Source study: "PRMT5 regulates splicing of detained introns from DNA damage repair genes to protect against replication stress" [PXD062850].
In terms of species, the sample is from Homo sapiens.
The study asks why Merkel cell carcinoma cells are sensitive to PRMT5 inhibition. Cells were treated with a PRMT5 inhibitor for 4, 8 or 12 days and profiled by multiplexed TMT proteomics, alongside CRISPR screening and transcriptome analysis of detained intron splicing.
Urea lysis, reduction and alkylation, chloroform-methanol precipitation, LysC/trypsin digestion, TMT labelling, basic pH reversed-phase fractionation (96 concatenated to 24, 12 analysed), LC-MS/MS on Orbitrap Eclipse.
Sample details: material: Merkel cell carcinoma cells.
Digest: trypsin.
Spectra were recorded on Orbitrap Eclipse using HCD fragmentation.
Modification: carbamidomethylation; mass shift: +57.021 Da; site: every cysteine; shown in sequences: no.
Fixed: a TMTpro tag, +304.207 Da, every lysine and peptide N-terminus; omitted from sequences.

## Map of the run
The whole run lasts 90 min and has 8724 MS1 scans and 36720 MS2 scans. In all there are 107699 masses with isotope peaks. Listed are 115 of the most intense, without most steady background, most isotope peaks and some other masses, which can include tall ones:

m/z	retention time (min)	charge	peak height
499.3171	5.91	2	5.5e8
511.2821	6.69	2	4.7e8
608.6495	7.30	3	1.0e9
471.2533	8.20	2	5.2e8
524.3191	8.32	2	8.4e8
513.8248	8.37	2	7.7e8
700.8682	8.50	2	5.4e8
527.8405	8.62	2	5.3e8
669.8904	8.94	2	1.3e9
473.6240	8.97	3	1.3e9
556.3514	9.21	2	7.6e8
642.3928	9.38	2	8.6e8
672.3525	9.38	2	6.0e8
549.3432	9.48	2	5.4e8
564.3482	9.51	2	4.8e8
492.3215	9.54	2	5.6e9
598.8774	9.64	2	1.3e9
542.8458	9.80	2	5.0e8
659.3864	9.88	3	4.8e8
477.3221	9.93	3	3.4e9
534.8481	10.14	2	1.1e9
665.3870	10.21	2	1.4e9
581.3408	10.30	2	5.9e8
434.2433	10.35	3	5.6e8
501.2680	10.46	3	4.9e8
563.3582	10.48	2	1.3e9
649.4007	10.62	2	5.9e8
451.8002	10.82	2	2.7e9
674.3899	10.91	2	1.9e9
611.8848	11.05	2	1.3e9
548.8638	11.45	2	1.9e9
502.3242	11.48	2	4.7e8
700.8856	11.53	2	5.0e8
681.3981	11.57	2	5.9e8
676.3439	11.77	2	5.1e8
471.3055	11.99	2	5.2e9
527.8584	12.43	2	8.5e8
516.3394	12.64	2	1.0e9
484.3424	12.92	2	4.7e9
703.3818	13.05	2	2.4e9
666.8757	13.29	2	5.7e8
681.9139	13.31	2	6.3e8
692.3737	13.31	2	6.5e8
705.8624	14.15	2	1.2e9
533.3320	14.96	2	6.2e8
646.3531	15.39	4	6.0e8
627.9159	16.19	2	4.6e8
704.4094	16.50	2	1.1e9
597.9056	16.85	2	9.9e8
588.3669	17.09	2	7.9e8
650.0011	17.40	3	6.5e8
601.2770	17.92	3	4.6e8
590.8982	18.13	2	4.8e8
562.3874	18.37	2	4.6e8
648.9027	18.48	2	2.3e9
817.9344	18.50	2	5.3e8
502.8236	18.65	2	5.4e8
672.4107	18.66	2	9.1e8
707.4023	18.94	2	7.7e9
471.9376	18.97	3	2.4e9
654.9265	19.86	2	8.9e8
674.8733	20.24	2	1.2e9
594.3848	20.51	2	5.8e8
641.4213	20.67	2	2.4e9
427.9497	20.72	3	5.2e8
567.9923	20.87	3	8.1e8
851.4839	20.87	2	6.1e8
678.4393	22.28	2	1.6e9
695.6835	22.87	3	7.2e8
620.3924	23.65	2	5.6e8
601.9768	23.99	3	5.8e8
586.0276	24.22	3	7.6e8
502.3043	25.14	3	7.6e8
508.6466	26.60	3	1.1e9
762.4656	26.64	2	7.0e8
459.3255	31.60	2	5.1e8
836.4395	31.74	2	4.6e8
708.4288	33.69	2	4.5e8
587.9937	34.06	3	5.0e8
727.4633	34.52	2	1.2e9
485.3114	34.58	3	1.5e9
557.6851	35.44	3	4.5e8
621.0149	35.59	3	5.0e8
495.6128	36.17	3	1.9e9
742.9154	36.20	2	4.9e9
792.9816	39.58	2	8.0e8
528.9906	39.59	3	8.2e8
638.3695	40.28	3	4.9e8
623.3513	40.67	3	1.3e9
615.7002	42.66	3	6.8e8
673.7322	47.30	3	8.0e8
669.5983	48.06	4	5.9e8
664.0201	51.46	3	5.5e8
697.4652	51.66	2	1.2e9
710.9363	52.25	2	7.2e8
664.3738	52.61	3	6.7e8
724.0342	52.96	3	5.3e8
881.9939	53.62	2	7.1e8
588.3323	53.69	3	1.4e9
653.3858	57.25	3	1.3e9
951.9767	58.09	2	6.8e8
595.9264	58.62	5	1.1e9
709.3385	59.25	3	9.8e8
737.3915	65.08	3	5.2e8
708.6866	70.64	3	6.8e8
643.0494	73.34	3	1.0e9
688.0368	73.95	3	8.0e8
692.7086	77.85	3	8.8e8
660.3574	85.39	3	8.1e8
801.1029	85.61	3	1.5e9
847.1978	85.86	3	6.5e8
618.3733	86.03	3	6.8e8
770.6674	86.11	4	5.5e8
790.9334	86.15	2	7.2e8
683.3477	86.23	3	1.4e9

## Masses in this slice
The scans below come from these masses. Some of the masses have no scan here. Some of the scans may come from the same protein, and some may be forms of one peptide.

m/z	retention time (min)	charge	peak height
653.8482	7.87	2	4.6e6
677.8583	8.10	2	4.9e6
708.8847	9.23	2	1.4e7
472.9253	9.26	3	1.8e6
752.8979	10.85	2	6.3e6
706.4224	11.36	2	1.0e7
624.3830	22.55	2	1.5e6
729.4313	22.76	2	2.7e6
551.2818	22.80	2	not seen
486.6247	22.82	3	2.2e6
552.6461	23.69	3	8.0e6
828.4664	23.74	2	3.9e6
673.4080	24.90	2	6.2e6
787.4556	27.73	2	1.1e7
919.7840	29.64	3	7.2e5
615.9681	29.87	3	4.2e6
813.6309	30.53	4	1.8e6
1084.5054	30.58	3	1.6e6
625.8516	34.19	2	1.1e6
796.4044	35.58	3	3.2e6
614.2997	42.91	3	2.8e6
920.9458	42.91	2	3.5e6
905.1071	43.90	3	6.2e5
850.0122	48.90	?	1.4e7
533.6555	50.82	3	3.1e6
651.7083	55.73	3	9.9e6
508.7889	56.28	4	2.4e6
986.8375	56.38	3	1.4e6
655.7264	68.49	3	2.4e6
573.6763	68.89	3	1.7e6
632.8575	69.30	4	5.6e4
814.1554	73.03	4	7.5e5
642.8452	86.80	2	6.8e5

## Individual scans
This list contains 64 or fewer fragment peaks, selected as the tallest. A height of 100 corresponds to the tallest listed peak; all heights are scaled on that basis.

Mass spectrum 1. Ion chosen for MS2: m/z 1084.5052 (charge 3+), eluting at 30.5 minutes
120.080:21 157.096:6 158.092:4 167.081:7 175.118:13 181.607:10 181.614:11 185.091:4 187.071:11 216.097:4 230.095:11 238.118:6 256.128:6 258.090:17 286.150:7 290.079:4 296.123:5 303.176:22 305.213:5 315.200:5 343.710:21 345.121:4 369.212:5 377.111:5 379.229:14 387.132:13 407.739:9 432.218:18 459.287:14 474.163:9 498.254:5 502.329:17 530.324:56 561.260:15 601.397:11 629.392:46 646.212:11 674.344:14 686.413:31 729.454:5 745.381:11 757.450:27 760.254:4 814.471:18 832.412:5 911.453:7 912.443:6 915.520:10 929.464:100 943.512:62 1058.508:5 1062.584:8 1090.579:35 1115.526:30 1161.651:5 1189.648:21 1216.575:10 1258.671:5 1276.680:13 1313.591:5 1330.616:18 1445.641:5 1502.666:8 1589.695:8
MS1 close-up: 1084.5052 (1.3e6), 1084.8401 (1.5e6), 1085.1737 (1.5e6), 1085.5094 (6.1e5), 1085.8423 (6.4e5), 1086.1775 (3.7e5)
Candidate sequences:
1. PGAVGAGEFVSPCESGDNTGEPSALEEQR (0.99)
From: TP53-binding protein 1 (TP53BP1, Q12888)
Assignments: 120.080 imm F; 157.096 int VG; 158.092 y1-NH3; 167.081 int SP-H2O; 175.118 y1; 185.091 int SP; 187.071 int GE; 216.097 int NT; 230.095 int PC-CO; 238.118 int PSA-H2O; 256.128 int PSA; 258.090 int PC; 286.150 y2-NH3; 290.079 int CE; 303.176 y2; 305.213 tag ion; 345.121 int SPC; 369.212 int PSAL; 377.111 int CES; 387.132 int PCE; 432.218 y3; 459.287 b2; 474.163 int SPCE; 498.254 int PSALE; 502.329 a3; 530.324 b3; 561.260 y4; 601.397 a4; 629.392 b4; 646.212 int PCESGD; 674.344 y5; 686.413 b5; 729.454 a6; 745.381 y6; 757.450 b6; 814.471 b7; 832.412 y7; 911.453 y8-H2O; 912.443 y8-NH3; 915.520 a8; 929.464 y8; 943.512 b8; 1058.508 y9; 1062.584 a9; 1090.579 b9; 1115.526 y10; 1161.651 a10; 1189.648 b10; 1216.575 y11; 1258.671 b11-H2O; 1276.680 b11; 1313.591 y12-NH3; 1330.616 y12; 1445.641 y13; 1502.666 y14; 1589.695 y15

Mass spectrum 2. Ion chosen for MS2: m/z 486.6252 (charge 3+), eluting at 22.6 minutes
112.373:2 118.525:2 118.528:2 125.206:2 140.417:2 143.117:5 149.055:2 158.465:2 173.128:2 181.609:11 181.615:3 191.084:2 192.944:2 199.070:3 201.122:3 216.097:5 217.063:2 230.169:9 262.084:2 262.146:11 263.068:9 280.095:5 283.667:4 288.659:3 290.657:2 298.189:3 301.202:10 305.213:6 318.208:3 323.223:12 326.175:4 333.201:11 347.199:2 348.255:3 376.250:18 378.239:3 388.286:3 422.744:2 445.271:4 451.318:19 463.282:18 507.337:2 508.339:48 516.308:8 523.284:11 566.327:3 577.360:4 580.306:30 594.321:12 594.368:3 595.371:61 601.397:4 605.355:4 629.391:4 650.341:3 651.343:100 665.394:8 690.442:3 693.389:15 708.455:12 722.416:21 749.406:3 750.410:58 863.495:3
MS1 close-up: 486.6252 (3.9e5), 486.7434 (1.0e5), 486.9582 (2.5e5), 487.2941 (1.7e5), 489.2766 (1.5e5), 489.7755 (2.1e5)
Candidate sequences:
1. ASMGVLSGK (0.99)
From: TP53-binding protein 1 (TP53BP1, Q12888)
Assignments: 173.128 int LS-CO; 201.122 int LS; 298.189 y3++; 305.213 tag ion; 348.255 a1; 376.250 b1; 445.271 b2-H2O; 451.318 y1; 463.282 b2; 508.339 y2; 566.327 a3; 577.360 y3-H2O; 594.321 b3; 595.371 y3; 651.343 b4; 690.442 y4-H2O; 708.455 y4; 722.416 a5; 750.410 b5; 863.495 b6

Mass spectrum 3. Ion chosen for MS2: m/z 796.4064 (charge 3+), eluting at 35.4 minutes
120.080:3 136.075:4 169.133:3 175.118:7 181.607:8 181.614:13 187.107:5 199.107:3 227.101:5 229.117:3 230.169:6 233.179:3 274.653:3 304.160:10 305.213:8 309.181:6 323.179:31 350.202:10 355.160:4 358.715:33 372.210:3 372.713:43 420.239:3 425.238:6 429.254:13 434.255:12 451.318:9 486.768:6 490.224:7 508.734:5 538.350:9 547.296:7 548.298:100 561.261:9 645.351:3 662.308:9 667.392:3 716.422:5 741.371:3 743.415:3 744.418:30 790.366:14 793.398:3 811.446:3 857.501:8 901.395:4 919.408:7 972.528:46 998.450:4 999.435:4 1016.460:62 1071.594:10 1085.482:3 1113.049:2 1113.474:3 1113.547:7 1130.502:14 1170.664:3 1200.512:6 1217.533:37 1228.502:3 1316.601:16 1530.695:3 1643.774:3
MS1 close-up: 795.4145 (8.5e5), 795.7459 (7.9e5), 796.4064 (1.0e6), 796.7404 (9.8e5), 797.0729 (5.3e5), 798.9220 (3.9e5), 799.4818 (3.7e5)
Candidate sequences:
1. ENPVLDVVSNPEQTAGEER (0.99)
From: TP53-binding protein 1 (TP53BP1, Q12888)
Assignments: 175.118 y1; 187.107 int VS; 199.107 int PE-CO; 227.101 int PE; 229.117 int LD; 304.160 y2; 305.213 tag ion; 355.160 int PEQ; 425.238 int PVLD; 434.255 b1; 490.224 y4; 508.734 y9++; 548.298 b2; 561.261 y5; 645.351 b3; 662.308 y6; 716.422 a4; 744.418 b4; 790.366 y7; 857.501 b5; 901.395 y8-H2O; 919.408 y8; 972.528 b6; 998.450 y9-H2O; 999.435 y9-NH3; 1016.460 y9; 1071.594 b7; 1113.474 y10-NH3; 1130.502 y10; 1170.664 b8; 1200.512 y11-NH3; 1217.533 y11; 1316.601 y12; 1530.695 y14; 1643.774 y15

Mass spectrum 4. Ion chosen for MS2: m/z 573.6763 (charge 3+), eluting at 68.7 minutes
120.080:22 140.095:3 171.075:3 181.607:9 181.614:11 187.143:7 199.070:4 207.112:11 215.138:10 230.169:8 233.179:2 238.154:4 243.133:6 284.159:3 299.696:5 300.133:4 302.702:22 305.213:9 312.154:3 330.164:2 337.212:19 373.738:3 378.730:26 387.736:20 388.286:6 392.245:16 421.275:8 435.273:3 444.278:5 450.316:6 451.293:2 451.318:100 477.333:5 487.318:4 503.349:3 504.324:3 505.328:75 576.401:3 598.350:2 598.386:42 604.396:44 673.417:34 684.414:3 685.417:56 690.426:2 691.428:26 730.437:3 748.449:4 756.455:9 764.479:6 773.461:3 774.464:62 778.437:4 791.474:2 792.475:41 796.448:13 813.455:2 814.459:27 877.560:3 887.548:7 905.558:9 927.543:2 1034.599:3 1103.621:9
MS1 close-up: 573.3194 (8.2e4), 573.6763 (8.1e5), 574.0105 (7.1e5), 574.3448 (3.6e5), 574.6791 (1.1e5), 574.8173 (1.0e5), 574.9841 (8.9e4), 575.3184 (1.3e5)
Candidate sequences:
1. SIVSTLESFK (0.99)
From: Katanin p60 ATPase-containing subunit A-like 1 (KATNAL1, Q9BW62)
Assignments: 120.080 imm F; 187.143 int TL-CO; 215.138 int TL; 243.133 int LE; 299.696 y2++; 305.213 tag ion; 312.154 int LES-H2O; 330.164 int LES; 392.245 b1; 451.318 y1; 477.333 a2; 487.318 b2-H2O; 505.328 b2; 576.401 a3; 598.386 y2; 604.396 b3; 673.417 b4-H2O; 685.417 y3; 691.428 b4; 764.479 a5; 774.464 b5-H2O; 792.475 b5; 796.448 y4-H2O; 814.459 y4; 877.560 a6; 887.548 b6-H2O; 905.558 b6; 927.543 y5; 1034.599 b7; 1103.621 b8-H2O

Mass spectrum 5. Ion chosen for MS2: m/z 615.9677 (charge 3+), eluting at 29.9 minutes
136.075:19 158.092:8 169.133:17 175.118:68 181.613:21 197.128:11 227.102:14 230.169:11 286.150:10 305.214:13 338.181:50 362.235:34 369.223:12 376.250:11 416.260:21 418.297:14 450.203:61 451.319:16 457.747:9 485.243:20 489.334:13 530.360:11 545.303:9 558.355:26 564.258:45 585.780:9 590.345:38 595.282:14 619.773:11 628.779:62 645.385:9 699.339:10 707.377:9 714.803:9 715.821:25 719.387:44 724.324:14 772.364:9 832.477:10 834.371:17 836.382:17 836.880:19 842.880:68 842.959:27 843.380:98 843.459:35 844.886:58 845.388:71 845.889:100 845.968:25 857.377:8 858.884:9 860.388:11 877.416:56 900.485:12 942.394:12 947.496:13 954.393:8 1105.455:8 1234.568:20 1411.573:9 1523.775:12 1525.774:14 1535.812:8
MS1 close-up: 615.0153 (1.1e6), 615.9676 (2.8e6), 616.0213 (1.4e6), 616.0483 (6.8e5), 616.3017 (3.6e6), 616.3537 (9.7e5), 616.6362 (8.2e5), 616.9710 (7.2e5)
Candidate sequences:
1. IGDELDSNMELQR, carrying a sodium ion in place of a proton (+21.982 Da) at an undetermined site (0.90)
From: Apoptosis regulator BAX (BAX, Q07812)
Assignments: 158.092 y1-NH3; 175.118 y1; 286.150 y2-NH3; 305.214 tag ion; 416.260 y3; 418.297 b1; 545.303 y4; 564.258 y9++; 590.345 b3; 619.773 y10-H2O++; 628.779 y10++; 714.803 y12++; 719.387 b4; 832.477 b5; 860.388 y7-NH3; 877.416 y7; 1411.573 y12-NH3

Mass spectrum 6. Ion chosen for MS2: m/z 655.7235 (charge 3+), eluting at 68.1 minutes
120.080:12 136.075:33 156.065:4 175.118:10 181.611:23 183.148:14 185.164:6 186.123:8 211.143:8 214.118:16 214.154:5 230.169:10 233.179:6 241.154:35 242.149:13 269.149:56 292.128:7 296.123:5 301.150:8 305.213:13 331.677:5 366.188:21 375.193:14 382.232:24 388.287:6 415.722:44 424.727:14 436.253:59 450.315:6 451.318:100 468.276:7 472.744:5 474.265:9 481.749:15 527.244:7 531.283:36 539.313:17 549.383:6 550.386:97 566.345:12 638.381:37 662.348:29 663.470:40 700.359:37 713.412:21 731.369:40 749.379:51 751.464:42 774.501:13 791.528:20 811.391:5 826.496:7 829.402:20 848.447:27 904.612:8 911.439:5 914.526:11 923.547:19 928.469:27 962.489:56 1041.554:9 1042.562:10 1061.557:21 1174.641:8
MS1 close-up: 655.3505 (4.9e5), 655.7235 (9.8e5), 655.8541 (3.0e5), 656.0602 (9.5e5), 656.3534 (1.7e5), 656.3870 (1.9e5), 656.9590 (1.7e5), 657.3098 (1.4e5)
Candidate sequences:
1. MPESVNVLQIVK (0.99)
From: Regulatory-associated protein of mTOR (RPTOR, Q8N122)
Assignments: 186.123 int VN-CO; 214.118 int VN; 214.154 int LQ-CO; 242.149 int LQ; 301.150 int SVN; 305.213 tag ion; 436.253 b1; 451.318 y1; 527.244 int PESVN; 550.386 y2; 662.348 b3; 663.470 y3; 731.369 b4-H2O; 749.379 b4; 774.501 y4-NH3; 791.528 y4; 848.447 b5; 904.612 y5; 962.489 b6; 1061.557 b7; 1174.641 b8

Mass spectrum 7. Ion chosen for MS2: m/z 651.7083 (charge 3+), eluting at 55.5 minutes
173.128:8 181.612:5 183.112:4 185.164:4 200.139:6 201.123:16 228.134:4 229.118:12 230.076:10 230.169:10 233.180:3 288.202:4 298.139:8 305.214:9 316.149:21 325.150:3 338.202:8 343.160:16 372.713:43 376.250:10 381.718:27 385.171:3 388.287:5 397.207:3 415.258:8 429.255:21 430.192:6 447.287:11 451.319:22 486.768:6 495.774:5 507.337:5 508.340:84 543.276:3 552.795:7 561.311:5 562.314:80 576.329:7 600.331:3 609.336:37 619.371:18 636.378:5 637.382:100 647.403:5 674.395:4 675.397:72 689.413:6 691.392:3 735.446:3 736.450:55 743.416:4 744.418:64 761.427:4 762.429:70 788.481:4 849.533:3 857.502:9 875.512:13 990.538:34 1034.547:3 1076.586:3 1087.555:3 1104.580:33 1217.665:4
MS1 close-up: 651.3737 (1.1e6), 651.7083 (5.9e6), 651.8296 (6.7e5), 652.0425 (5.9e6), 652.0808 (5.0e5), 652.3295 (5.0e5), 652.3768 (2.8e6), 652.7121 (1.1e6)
Candidate sequences:
1. AADISLDNLVEGK (0.99)
From: TP53-binding protein 1 (TP53BP1, Q12888)
Assignments: 173.128 int IS-CO; 183.112 int IS-H2O; 200.139 int NL-CO; 201.123 int IS; 228.134 int NL; 229.118 int DI; 230.076 int DN; 298.139 int DIS-H2O; 305.214 tag ion; 316.149 int DIS; 343.160 int LDN; 376.250 b1; 430.192 int SLDN; 447.287 b2; 451.319 y1; 508.340 y2; 562.314 b3; 619.371 y3-H2O; 637.382 y3; 647.403 a4; 675.397 b4; 736.450 y4; 744.418 b5-H2O; 762.429 b5; 849.533 y5; 857.502 b6-H2O; 875.512 b6; 990.538 b7; 1076.586 a8; 1087.555 b8-NH3; 1104.580 b8; 1217.665 b9

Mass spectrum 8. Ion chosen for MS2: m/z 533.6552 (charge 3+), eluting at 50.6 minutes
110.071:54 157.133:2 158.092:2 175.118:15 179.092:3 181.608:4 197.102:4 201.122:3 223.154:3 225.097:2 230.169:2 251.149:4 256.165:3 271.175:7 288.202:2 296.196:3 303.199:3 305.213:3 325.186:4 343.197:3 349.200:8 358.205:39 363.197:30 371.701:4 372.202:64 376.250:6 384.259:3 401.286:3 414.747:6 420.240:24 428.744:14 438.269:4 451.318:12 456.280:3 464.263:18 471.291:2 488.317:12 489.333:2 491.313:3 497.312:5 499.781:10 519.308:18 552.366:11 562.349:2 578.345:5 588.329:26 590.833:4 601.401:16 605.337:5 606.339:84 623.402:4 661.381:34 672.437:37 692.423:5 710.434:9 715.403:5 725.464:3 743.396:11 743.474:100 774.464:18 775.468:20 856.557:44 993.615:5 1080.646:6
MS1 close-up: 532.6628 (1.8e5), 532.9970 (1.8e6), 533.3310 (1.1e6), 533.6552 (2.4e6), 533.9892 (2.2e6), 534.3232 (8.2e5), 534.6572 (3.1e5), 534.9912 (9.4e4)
Candidate sequences:
1. DVSHLAALSLLR (0.99)
From: NHS-like protein 2 (NHSL2, Q5HYW2)
Assignments: 110.071 imm H; 158.092 y1-NH3; 175.118 y1; 197.102 int SH-CO; 201.122 int LS; 223.154 int HL-CO; 225.097 int SH; 251.149 int HL; 256.165 int LAA; 271.175 y2-NH3; 288.202 y2; 305.213 tag ion; 343.197 int AALS; 363.197 b4-H2O++; 372.202 b4++; 384.259 y3-NH3; 401.286 y3; 420.240 b1; 428.744 b5++; 464.263 b6++; 471.291 y4-NH3; 488.317 y4; 491.313 a2; 497.312 y9++; 499.781 b7++; 519.308 b2; 578.345 a3; 588.329 b3-H2O; 590.833 b9-H2O++; 601.401 y5; 606.339 b3; 672.437 y6; 715.403 a4; 725.464 y7-H2O; 743.396 b4; 743.474 y7; 856.557 y8; 993.615 y9; 1080.646 y10

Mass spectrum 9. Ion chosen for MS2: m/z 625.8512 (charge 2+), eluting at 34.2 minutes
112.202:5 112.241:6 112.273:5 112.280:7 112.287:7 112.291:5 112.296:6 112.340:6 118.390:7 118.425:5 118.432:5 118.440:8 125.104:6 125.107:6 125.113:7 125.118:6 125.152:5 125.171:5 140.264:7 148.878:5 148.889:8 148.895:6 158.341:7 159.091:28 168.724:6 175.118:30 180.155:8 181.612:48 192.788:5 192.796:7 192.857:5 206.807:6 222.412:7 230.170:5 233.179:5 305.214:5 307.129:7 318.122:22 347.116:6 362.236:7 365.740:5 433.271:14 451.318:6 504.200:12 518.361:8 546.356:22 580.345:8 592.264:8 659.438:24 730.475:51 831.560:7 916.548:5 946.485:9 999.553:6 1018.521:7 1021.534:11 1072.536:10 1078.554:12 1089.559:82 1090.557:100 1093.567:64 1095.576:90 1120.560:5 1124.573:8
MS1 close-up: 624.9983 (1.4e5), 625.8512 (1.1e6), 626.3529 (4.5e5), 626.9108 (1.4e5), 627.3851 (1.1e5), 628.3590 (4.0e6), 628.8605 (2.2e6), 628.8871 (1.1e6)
Candidate sequences:
1. GALLAWCR (0.99)
From: MICAL-like protein 1 (MICALL1, Q8N3F8)
Assignments: 159.091 imm W; 175.118 y1; 305.214 tag ion; 318.122 y2-NH3; 362.236 b1; 433.271 b2; 504.200 y3-NH3; 518.361 a3; 546.356 b3; 592.264 y4; 659.438 b4; 730.475 b5; 916.548 b6

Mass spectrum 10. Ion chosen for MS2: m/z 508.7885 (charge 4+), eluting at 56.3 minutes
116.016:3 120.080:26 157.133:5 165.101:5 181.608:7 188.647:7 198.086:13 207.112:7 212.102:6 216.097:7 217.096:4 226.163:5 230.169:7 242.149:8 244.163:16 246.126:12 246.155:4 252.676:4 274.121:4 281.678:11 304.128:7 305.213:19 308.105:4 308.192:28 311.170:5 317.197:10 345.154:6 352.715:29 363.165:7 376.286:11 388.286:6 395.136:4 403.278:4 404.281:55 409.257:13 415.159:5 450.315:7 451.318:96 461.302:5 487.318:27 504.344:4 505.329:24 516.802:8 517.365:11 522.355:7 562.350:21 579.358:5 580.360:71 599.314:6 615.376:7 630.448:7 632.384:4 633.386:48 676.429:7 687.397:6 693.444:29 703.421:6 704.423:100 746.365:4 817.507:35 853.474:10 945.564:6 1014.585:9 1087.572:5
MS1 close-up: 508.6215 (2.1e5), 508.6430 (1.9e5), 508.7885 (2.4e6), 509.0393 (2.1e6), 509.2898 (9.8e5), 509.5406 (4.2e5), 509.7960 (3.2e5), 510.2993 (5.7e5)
Candidate sequences:
1. VTQAIQSFCLEK (0.99)
From: Double-strand break repair protein MRE11 (MRE11, P49959)
Assignments: 120.080 imm F; 198.086 int QS-H2O; 216.097 int QS; 226.163 y1++; 242.149 int IQ; 246.126 int CL-CO; 274.121 int CL; 281.678 y2-H2O++; 305.213 tag ion; 308.105 int FC; 345.154 int QSF-H2O; 363.165 int QSF; 376.286 a1; 395.136 int SFC; 404.281 b1; 451.318 y1; 487.318 b2-H2O; 505.329 b2; 562.350 y2-H2O; 580.360 y2; 599.314 y7-H2O++; 615.376 b3-H2O; 633.386 b3; 676.429 a4; 687.397 b4-NH3; 693.444 y3; 704.423 b4; 817.507 b5; 853.474 y4; 945.564 b6; 1014.585 b7-H2O; 1087.572 y6

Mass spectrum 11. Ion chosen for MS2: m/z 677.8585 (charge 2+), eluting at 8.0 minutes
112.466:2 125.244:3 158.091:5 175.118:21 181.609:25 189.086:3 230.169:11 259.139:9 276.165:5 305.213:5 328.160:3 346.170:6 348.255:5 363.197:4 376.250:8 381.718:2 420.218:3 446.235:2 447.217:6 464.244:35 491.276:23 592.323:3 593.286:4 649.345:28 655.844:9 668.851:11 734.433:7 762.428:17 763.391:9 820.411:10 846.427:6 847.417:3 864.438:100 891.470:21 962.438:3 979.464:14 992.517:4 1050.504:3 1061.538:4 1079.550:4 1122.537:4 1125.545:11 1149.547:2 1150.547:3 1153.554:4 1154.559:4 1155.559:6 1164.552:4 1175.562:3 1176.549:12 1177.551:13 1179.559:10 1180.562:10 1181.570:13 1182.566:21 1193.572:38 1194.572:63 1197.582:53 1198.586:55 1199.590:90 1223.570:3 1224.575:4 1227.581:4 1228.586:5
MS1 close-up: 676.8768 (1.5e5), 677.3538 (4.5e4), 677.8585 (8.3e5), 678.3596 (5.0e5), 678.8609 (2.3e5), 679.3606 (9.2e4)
Candidate sequences:
1. ADTGLETSTR (0.99)
From: Double-strand break repair protein MRE11 (MRE11, P49959)
Assignments: 158.091 y1-NH3; 175.118 y1; 189.086 int TS; 259.139 y2-NH3; 276.165 y2; 305.213 tag ion; 346.170 y3-NH3; 348.255 a1; 363.197 y3; 376.250 b1; 446.235 y4-H2O; 447.217 y4-NH3; 464.244 y4; 491.276 b2; 592.323 b3; 593.286 y5; 649.345 b4; 668.851 prec-H2O++; 734.433 a5; 762.428 b5; 763.391 y7; 846.427 y8-H2O; 847.417 y8-NH3; 864.438 y8; 891.470 b6; 962.438 y9-NH3; 979.464 y9; 992.517 b7; 1061.538 b8-H2O; 1079.550 b8

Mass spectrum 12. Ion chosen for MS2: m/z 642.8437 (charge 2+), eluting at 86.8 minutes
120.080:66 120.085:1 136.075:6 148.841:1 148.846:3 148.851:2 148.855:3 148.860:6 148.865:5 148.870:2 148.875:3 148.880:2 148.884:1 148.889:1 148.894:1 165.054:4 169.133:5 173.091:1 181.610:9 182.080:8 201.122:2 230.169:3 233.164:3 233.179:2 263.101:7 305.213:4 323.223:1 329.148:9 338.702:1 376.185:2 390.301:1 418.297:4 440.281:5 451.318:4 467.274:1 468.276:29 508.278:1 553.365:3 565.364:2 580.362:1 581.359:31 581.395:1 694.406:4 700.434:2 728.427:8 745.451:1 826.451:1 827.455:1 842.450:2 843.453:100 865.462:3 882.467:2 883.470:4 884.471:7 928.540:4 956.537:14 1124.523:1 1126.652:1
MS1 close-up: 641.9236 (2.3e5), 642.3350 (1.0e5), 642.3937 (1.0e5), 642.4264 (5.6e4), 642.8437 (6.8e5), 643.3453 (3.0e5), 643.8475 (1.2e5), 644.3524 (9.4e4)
Candidate sequences:
1. YIFDLFY (0.98)
From: Protein BUD31 homolog (BUD31, P41223)
Assignments: 120.080 imm F; 136.075 imm Y; 182.080 y1; 263.101 int FD; 305.213 tag ion; 329.148 y2; 376.185 int IFD; 440.281 a1; 468.276 b1; 553.365 a2; 581.359 b2; 700.434 a3; 728.427 b3; 843.453 b4; 928.540 a5; 956.537 b5

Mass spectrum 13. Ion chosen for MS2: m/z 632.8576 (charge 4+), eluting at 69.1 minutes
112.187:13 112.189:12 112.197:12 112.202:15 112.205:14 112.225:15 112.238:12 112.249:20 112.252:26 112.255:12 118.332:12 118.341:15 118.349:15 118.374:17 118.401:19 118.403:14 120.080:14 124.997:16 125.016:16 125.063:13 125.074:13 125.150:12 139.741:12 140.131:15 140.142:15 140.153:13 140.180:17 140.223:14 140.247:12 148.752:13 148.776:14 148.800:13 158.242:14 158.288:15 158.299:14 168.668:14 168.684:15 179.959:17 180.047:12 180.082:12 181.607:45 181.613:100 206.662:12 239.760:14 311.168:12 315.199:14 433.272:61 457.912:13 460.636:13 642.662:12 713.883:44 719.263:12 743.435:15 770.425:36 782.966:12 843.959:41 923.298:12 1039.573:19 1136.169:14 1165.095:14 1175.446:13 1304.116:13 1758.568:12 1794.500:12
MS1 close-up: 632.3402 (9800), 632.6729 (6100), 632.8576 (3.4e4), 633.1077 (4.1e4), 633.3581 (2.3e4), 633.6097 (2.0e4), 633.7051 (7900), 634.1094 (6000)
Candidate sequences:
1. QPVNVFLSSGRPPSVEELLR (0.90)
From: NHS-like protein 2 (NHSL2, Q5HYW2)
Assignments: 120.080 imm F; 311.168 int PVN; 433.272 b1; 713.883 y13++; 743.435 b4; 770.425 y14++; 843.959 y15++; 1039.573 y9

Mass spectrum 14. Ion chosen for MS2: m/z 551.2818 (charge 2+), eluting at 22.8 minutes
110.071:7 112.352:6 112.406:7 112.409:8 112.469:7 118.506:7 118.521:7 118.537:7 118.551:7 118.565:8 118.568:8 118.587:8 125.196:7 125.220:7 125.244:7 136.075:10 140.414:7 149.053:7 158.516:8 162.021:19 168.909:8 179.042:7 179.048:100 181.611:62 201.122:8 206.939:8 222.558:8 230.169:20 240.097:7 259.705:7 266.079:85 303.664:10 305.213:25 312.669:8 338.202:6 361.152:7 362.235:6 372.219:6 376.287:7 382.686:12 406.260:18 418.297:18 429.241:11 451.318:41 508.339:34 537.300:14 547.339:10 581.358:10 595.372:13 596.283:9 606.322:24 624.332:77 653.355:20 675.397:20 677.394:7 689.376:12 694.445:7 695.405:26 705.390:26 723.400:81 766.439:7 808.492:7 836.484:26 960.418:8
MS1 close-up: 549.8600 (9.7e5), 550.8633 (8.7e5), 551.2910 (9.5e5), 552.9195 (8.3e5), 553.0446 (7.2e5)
Candidate sequences:
1. TMSVLSC (0.99)
From: TP53-binding protein 1 (TP53BP1, Q12888)
Assignments: 179.048 y1; 201.122 int LS; 266.079 y2; 305.213 tag ion; 361.152 y3-H2O; 406.260 b1; 537.300 b2; 606.322 b3-H2O; 624.332 b3; 695.405 a4; 705.390 b4-H2O; 723.400 b4; 808.492 a5; 836.484 b5

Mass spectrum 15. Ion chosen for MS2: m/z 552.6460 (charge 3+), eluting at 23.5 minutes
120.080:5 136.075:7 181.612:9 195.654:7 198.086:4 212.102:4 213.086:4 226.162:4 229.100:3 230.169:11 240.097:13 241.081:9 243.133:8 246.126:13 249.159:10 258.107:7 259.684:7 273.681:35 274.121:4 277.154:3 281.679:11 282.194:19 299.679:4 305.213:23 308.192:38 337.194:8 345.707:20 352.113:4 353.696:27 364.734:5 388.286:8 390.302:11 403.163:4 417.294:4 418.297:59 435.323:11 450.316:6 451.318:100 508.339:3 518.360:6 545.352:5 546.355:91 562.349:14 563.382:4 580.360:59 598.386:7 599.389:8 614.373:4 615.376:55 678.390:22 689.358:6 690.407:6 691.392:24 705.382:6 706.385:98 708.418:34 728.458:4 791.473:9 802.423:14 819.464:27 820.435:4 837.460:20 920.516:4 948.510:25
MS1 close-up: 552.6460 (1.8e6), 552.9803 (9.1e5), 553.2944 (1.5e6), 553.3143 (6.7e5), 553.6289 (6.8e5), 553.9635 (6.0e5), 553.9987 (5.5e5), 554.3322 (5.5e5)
Candidate sequences:
1. LQCLEQEK (0.99)
From: Serine/threonine-protein kinase MRCK gamma (CDC42BPG, Q6DT37)
Assignments: 226.162 y1++; 240.097 int EQ-H2O; 243.133 int LE; 246.126 int CL-CO; 258.107 int EQ; 274.121 int CL; 281.679 y2-H2O++; 305.213 tag ion; 345.707 y3-H2O++; 390.302 a1; 403.163 int CLE; 418.297 b1; 451.318 y1; 518.360 a2; 546.355 b2; 562.349 y2-H2O; 580.360 y2; 678.390 a3; 689.358 b3-NH3; 690.407 y3-H2O; 691.392 y3-NH3; 706.385 b3; 708.418 y3; 791.473 a4; 819.464 b4; 820.435 y4-NH3; 837.460 y4; 920.516 a5; 948.510 b5

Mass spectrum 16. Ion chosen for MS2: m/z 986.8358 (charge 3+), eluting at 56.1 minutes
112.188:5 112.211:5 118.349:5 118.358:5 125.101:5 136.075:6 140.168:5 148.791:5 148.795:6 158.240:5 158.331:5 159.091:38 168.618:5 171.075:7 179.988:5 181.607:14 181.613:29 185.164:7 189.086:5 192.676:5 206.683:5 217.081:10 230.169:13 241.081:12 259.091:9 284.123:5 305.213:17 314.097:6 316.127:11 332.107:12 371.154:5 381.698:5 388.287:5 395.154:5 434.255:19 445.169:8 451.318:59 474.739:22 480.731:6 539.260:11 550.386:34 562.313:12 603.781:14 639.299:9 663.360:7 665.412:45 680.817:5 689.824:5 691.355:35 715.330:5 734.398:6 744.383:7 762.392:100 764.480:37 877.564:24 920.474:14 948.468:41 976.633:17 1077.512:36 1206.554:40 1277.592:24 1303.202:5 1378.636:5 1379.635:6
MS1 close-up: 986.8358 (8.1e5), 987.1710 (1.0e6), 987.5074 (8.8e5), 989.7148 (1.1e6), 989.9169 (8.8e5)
Candidate sequences:
1. EQEAWEEATSEDSSVVIVDVK (0.99)
From: TP53-binding protein 1 (TP53BP1, Q12888)
Assignments: 159.091 imm W; 171.075 int TS-H2O; 189.086 int TS; 217.081 int SE; 241.081 int EE-H2O; 259.091 int EE; 305.213 tag ion; 314.097 int SED-H2O; 316.127 int WE; 332.107 int SED; 434.255 b1; 445.169 int WEE; 451.318 y1; 550.386 y2; 562.313 b2; 663.360 a3; 665.412 y3; 691.355 b3; 734.398 a4; 744.383 b4-H2O; 762.392 b4; 764.480 y4; 877.564 y5; 920.474 a5; 948.468 b5; 976.633 y6; 1077.512 b6; 1206.554 b7; 1277.592 b8; 1378.636 b9; 1379.635 b9 13C

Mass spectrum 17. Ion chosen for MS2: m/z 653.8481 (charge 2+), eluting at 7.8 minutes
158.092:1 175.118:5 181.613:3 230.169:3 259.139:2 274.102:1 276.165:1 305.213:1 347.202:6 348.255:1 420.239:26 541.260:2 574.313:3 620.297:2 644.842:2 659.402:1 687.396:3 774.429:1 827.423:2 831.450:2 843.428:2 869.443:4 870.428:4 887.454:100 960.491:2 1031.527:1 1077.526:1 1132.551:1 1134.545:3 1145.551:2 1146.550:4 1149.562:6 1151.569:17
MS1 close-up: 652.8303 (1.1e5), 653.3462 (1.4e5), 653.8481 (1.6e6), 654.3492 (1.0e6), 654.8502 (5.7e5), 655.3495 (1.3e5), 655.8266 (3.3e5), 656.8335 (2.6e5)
Candidate sequences:
1. DPGISGEATR (0.99)
From: Serine/threonine-protein kinase MRCK gamma (CDC42BPG, Q6DT37)
Assignments: 158.092 y1-NH3; 175.118 y1; 259.139 y2-NH3; 274.102 int SGE; 276.165 y2; 305.213 tag ion; 347.202 y3; 420.239 b1; 541.260 int PGISGE; 574.313 b3; 620.297 y6; 644.842 prec-H2O++; 659.402 a4; 687.396 b4; 774.429 b5; 831.450 b6; 869.443 y9-H2O; 870.428 y9-NH3; 887.454 y9; 960.491 b7; 1031.527 b8

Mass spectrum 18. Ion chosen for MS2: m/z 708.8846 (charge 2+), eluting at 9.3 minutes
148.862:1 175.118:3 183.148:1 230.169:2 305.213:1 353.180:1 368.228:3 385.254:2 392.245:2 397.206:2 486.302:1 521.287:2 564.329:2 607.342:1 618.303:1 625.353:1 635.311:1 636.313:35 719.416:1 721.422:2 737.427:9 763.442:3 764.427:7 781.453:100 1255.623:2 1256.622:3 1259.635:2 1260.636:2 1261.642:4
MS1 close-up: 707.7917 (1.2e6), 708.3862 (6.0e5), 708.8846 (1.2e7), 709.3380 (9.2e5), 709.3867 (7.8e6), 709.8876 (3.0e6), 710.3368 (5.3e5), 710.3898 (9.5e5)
Candidate sequences:
1. SEDPPTTPIR (0.99)
From: TP53-binding protein 1 (TP53BP1, Q12888)
Assignments: 175.118 y1; 305.213 tag ion; 368.228 y3-NH3; 385.254 y3; 392.245 b1; 397.206 int PPTT; 486.302 y4; 521.287 b2; 607.342 int PPTTPI; 618.303 b3-H2O; 636.313 b3; 763.442 y7-H2O; 764.427 y7-NH3; 781.453 y7

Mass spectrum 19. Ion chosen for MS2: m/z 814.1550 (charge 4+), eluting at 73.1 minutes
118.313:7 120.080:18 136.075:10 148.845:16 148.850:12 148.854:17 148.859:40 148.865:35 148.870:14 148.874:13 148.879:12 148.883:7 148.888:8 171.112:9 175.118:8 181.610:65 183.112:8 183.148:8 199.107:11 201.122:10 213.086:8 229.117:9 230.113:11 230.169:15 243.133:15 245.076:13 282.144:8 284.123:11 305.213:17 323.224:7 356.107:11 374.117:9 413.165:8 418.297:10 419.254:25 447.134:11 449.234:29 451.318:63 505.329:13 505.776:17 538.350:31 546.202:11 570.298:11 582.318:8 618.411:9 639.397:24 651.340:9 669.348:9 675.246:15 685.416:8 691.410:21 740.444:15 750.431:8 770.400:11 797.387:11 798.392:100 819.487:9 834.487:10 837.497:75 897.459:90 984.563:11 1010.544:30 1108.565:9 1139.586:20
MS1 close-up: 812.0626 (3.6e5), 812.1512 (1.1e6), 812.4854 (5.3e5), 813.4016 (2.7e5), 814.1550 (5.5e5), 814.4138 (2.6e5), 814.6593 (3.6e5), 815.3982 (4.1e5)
Candidate sequences:
1. NYSEVIEVDESDVEEDIFPTTSK (0.99)
From: Double-strand break repair protein MRE11 (MRE11, P49959)
Assignments: 120.080 imm F; 136.075 imm Y; 171.112 int PT-CO; 199.107 int PT; 201.122 int EV-CO; 229.117 int EV; 243.133 int IE; 245.076 int DE; 305.213 tag ion; 356.107 int EED-H2O; 374.117 int EED; 419.254 b1; 447.134 int DESD; 451.318 y1; 538.350 y2; 582.318 b2; 639.397 y3; 651.340 b3-H2O; 669.348 b3; 740.444 y4; 770.400 a4; 798.392 b4; 819.487 y5-H2O; 837.497 y5; 897.459 b5; 984.563 y6; 1010.544 b6; 1139.586 b7

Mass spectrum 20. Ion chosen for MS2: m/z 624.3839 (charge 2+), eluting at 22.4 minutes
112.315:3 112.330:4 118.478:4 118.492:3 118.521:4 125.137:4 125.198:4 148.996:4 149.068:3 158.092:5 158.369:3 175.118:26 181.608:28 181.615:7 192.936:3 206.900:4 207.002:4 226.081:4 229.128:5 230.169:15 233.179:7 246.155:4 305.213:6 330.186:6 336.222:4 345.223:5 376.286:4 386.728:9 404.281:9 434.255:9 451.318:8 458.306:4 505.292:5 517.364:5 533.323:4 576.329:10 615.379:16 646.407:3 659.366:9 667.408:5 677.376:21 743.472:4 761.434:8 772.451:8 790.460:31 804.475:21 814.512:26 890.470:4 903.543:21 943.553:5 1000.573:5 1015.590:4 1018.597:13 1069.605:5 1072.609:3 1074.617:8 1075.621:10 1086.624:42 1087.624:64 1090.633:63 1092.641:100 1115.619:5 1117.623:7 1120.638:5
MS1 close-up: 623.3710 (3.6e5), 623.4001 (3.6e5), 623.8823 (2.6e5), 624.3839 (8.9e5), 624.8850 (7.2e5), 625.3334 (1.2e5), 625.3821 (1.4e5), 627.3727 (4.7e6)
Candidate sequences:
1. EAATLLVAR (0.99)
From: NHS-like protein 2 (NHSL2, Q5HYW2)
Assignments: 158.092 y1-NH3; 175.118 y1; 229.128 y2-NH3; 246.155 y2; 305.213 tag ion; 345.223 y3; 434.255 b1; 458.306 y4; 505.292 b2; 576.329 b3; 615.379 prec-H2O++; 659.366 b4-H2O; 677.376 b4; 743.472 y7; 772.451 b5-H2O; 790.460 b5; 814.512 y8; 903.543 b6

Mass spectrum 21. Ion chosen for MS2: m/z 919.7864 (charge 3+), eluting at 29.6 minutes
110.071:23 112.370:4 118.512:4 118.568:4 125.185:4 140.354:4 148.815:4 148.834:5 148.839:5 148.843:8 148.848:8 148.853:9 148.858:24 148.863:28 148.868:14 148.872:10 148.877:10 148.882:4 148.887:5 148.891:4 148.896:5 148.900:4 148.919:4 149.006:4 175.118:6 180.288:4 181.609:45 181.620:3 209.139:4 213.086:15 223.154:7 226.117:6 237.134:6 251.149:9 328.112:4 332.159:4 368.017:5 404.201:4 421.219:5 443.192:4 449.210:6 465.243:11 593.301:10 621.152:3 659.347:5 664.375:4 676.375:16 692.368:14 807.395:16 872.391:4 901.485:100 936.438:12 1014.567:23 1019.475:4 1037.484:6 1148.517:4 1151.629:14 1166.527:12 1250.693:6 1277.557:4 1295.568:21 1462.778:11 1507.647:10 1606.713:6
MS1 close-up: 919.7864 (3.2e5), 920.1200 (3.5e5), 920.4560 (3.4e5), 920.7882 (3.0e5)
Candidate sequences:
1. CQVDETEEPDVHLPQPYAVAR (0.99)
From: Transmembrane protein adipocyte-associated 1 (TPRA1, Q86W33)
Assignments: 110.071 imm H; 175.118 y1; 209.139 int VH-CO; 213.086 int PD; 223.154 int HL-CO; 226.117 int PQ; 237.134 int VH; 251.149 int HL; 332.159 int PYA; 449.210 int PDVH; 465.243 b1; 593.301 b2; 659.347 y6-NH3; 664.375 a3; 676.375 y6; 692.368 b3; 807.395 b4; 872.391 b12++; 901.485 y8; 936.438 b5; 1014.567 y9; 1019.475 b6-H2O; 1037.484 b6; 1148.517 b7-H2O; 1151.629 y10; 1166.527 b7; 1250.693 y11; 1277.557 b8-H2O; 1295.568 b8; 1462.778 y13; 1507.647 b10; 1606.713 b11

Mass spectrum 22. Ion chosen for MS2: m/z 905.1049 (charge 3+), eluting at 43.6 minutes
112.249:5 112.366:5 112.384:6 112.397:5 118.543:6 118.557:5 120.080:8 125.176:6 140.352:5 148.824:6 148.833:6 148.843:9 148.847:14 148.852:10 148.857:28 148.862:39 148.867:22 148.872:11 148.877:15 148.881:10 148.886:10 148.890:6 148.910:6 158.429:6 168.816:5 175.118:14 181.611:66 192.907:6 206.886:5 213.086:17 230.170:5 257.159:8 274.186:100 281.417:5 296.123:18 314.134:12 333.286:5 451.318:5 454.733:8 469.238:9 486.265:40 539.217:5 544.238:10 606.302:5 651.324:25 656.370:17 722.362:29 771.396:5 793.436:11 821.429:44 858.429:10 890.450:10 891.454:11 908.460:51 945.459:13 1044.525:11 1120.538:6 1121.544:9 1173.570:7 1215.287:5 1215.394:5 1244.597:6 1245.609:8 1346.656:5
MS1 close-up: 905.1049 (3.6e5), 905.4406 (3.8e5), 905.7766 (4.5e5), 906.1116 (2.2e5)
Candidate sequences:
1. GSSDAVSPDTFTAEVSSDAVPDVR (0.99)
From: Cell division cycle-associated protein 2 (CDCA2, Q69YH5)
Assignments: 120.080 imm F; 175.118 y1; 213.086 int PD; 257.159 y2-NH3; 274.186 y2; 296.123 int PDT-H2O; 314.134 int PDT; 469.238 y4-NH3; 486.265 y4; 651.324 b4; 656.370 y6; 722.362 b5; 771.396 y7; 793.436 a6; 821.429 b6; 858.429 y8; 890.450 b7-H2O; 891.454 b7-H2O 13C; 908.460 b7; 945.459 y9; 1044.525 y10; 1120.538 b9; 1121.544 b9 13C; 1173.570 y11; 1244.597 y12; 1245.609 y12 13C

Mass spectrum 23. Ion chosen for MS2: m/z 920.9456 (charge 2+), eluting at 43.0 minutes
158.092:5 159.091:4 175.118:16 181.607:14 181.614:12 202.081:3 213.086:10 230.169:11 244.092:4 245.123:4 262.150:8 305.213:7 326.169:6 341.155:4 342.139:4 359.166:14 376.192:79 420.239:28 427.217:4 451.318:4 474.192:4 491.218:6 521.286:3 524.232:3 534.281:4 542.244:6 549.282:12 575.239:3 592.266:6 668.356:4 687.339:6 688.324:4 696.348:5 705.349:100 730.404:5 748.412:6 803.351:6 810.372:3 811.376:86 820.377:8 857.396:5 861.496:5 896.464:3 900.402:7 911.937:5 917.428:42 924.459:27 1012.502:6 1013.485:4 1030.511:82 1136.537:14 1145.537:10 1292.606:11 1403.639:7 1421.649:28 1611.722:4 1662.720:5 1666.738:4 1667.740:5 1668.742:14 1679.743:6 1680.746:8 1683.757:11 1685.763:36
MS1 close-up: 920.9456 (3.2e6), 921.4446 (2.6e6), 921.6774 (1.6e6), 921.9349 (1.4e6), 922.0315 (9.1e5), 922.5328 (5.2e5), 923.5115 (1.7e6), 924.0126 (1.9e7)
Candidate sequences:
1. DEFDIPDLTDNSR (0.99)
From: Serine/threonine-protein kinase MRCK gamma (CDC42BPG, Q6DT37)
Assignments: 158.092 y1-NH3; 175.118 y1; 202.081 int NS; 213.086 int PD; 245.123 y2-NH3; 262.150 y2; 305.213 tag ion; 326.169 int DIP; 359.166 y3-NH3; 376.192 y3; 420.239 b1; 427.217 int PDLT; 474.192 y4-NH3; 491.218 y4; 521.286 a2; 542.244 int PDLTD; 549.282 b2; 575.239 y5-NH3; 592.266 y5; 668.356 a3; 687.339 y6-H2O; 688.324 y6-NH3; 696.348 b3; 705.349 y6; 803.351 y7-NH3; 811.376 b4; 820.377 y7; 896.464 a5; 900.402 y8-NH3; 911.937 prec-H2O++; 917.428 y8; 924.459 b5; 1012.502 y9-H2O; 1013.485 y9-NH3; 1030.511 y9; 1136.537 b7; 1145.537 y10; 1292.606 y11; 1403.639 y12-H2O; 1421.649 y12

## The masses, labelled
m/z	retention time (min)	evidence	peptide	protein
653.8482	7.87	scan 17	DPGISGEATR	CDC42BPG
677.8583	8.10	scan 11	ADTGLETSTR	MRE11
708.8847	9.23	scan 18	SEDPPTTPIR	TP53BP1
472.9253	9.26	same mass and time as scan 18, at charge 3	SEDPPTTPIR	TP53BP1
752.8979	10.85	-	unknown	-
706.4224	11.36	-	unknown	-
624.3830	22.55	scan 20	EAATLLVAR	NHSL2
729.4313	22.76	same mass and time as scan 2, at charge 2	ASMGVLSGK	TP53BP1
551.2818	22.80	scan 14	TMSVLSC	TP53BP1
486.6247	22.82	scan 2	ASMGVLSGK	TP53BP1
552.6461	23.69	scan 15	LQCLEQEK	CDC42BPG
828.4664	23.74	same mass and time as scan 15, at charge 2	LQCLEQEK	CDC42BPG
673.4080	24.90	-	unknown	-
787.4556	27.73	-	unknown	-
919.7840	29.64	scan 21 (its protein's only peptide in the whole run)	CQVDETEEPDVHLPQPYAVAR	TPRA1 (rests on one peptide)
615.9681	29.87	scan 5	IGDELDSNMELQR, carrying a sodium ion in place of a proton (+21.982 Da) at an undetermined site	BAX
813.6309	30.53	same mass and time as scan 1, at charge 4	PGAVGAGEFVSPCESGDNTGEPSALEEQR	TP53BP1
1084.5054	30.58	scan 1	PGAVGAGEFVSPCESGDNTGEPSALEEQR	TP53BP1
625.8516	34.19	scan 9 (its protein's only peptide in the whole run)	GALLAWCR	MICALL1 (rests on one peptide)
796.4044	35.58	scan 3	ENPVLDVVSNPEQTAGEER	TP53BP1
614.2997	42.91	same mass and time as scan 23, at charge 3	DEFDIPDLTDNSR	CDC42BPG
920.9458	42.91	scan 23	DEFDIPDLTDNSR	CDC42BPG
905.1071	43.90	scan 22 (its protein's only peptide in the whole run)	GSSDAVSPDTFTAEVSSDAVPDVR	CDCA2 (rests on one peptide)
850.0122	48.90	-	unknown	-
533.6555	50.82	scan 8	DVSHLAALSLLR	NHSL2
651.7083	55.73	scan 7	AADISLDNLVEGK	TP53BP1
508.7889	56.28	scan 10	VTQAIQSFCLEK	MRE11
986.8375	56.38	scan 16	EQEAWEEATSEDSSVVIVDVK	TP53BP1
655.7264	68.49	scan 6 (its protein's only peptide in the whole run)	MPESVNVLQIVK	RPTOR (rests on one peptide)
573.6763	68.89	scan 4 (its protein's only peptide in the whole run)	SIVSTLESFK	KATNAL1 (rests on one peptide)
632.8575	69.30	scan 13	QPVNVFLSSGRPPSVEELLR	NHSL2
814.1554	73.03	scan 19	NYSEVIEVDESDVEEDIFPTTSK	MRE11
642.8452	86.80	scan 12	YIFDLFY	BUD31

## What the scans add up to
- Scans 1, 2, 3, 7, 14, 16 and 18: 7 peptides of TP53-binding protein 1 (TP53BP1, Q12888). These scans cover residues 55-73, 742-762, 1032-1038, 1050-1059, 1614-1626, 1659-1667 and 1691-1719 of its 1972 residues.
- Scans 8, 13 and 20: 3 peptides of NHS-like protein 2 (NHSL2, Q5HYW2). These scans cover residues 27-38, 115-134 and 437-445 of its 1225 residues.
- Scans 10, 11 and 19: 3 peptides of Double-strand break repair protein MRE11 (MRE11, P49959). These scans cover residues 328-339, 595-604 and 639-661 of its 708 residues.
- Scans 15, 17 and 23: 3 peptides of Serine/threonine-protein kinase MRCK gamma (CDC42BPG, Q6DT37). These scans cover residues 419-426, 828-837 and 1386-1398 of its 1551 residues.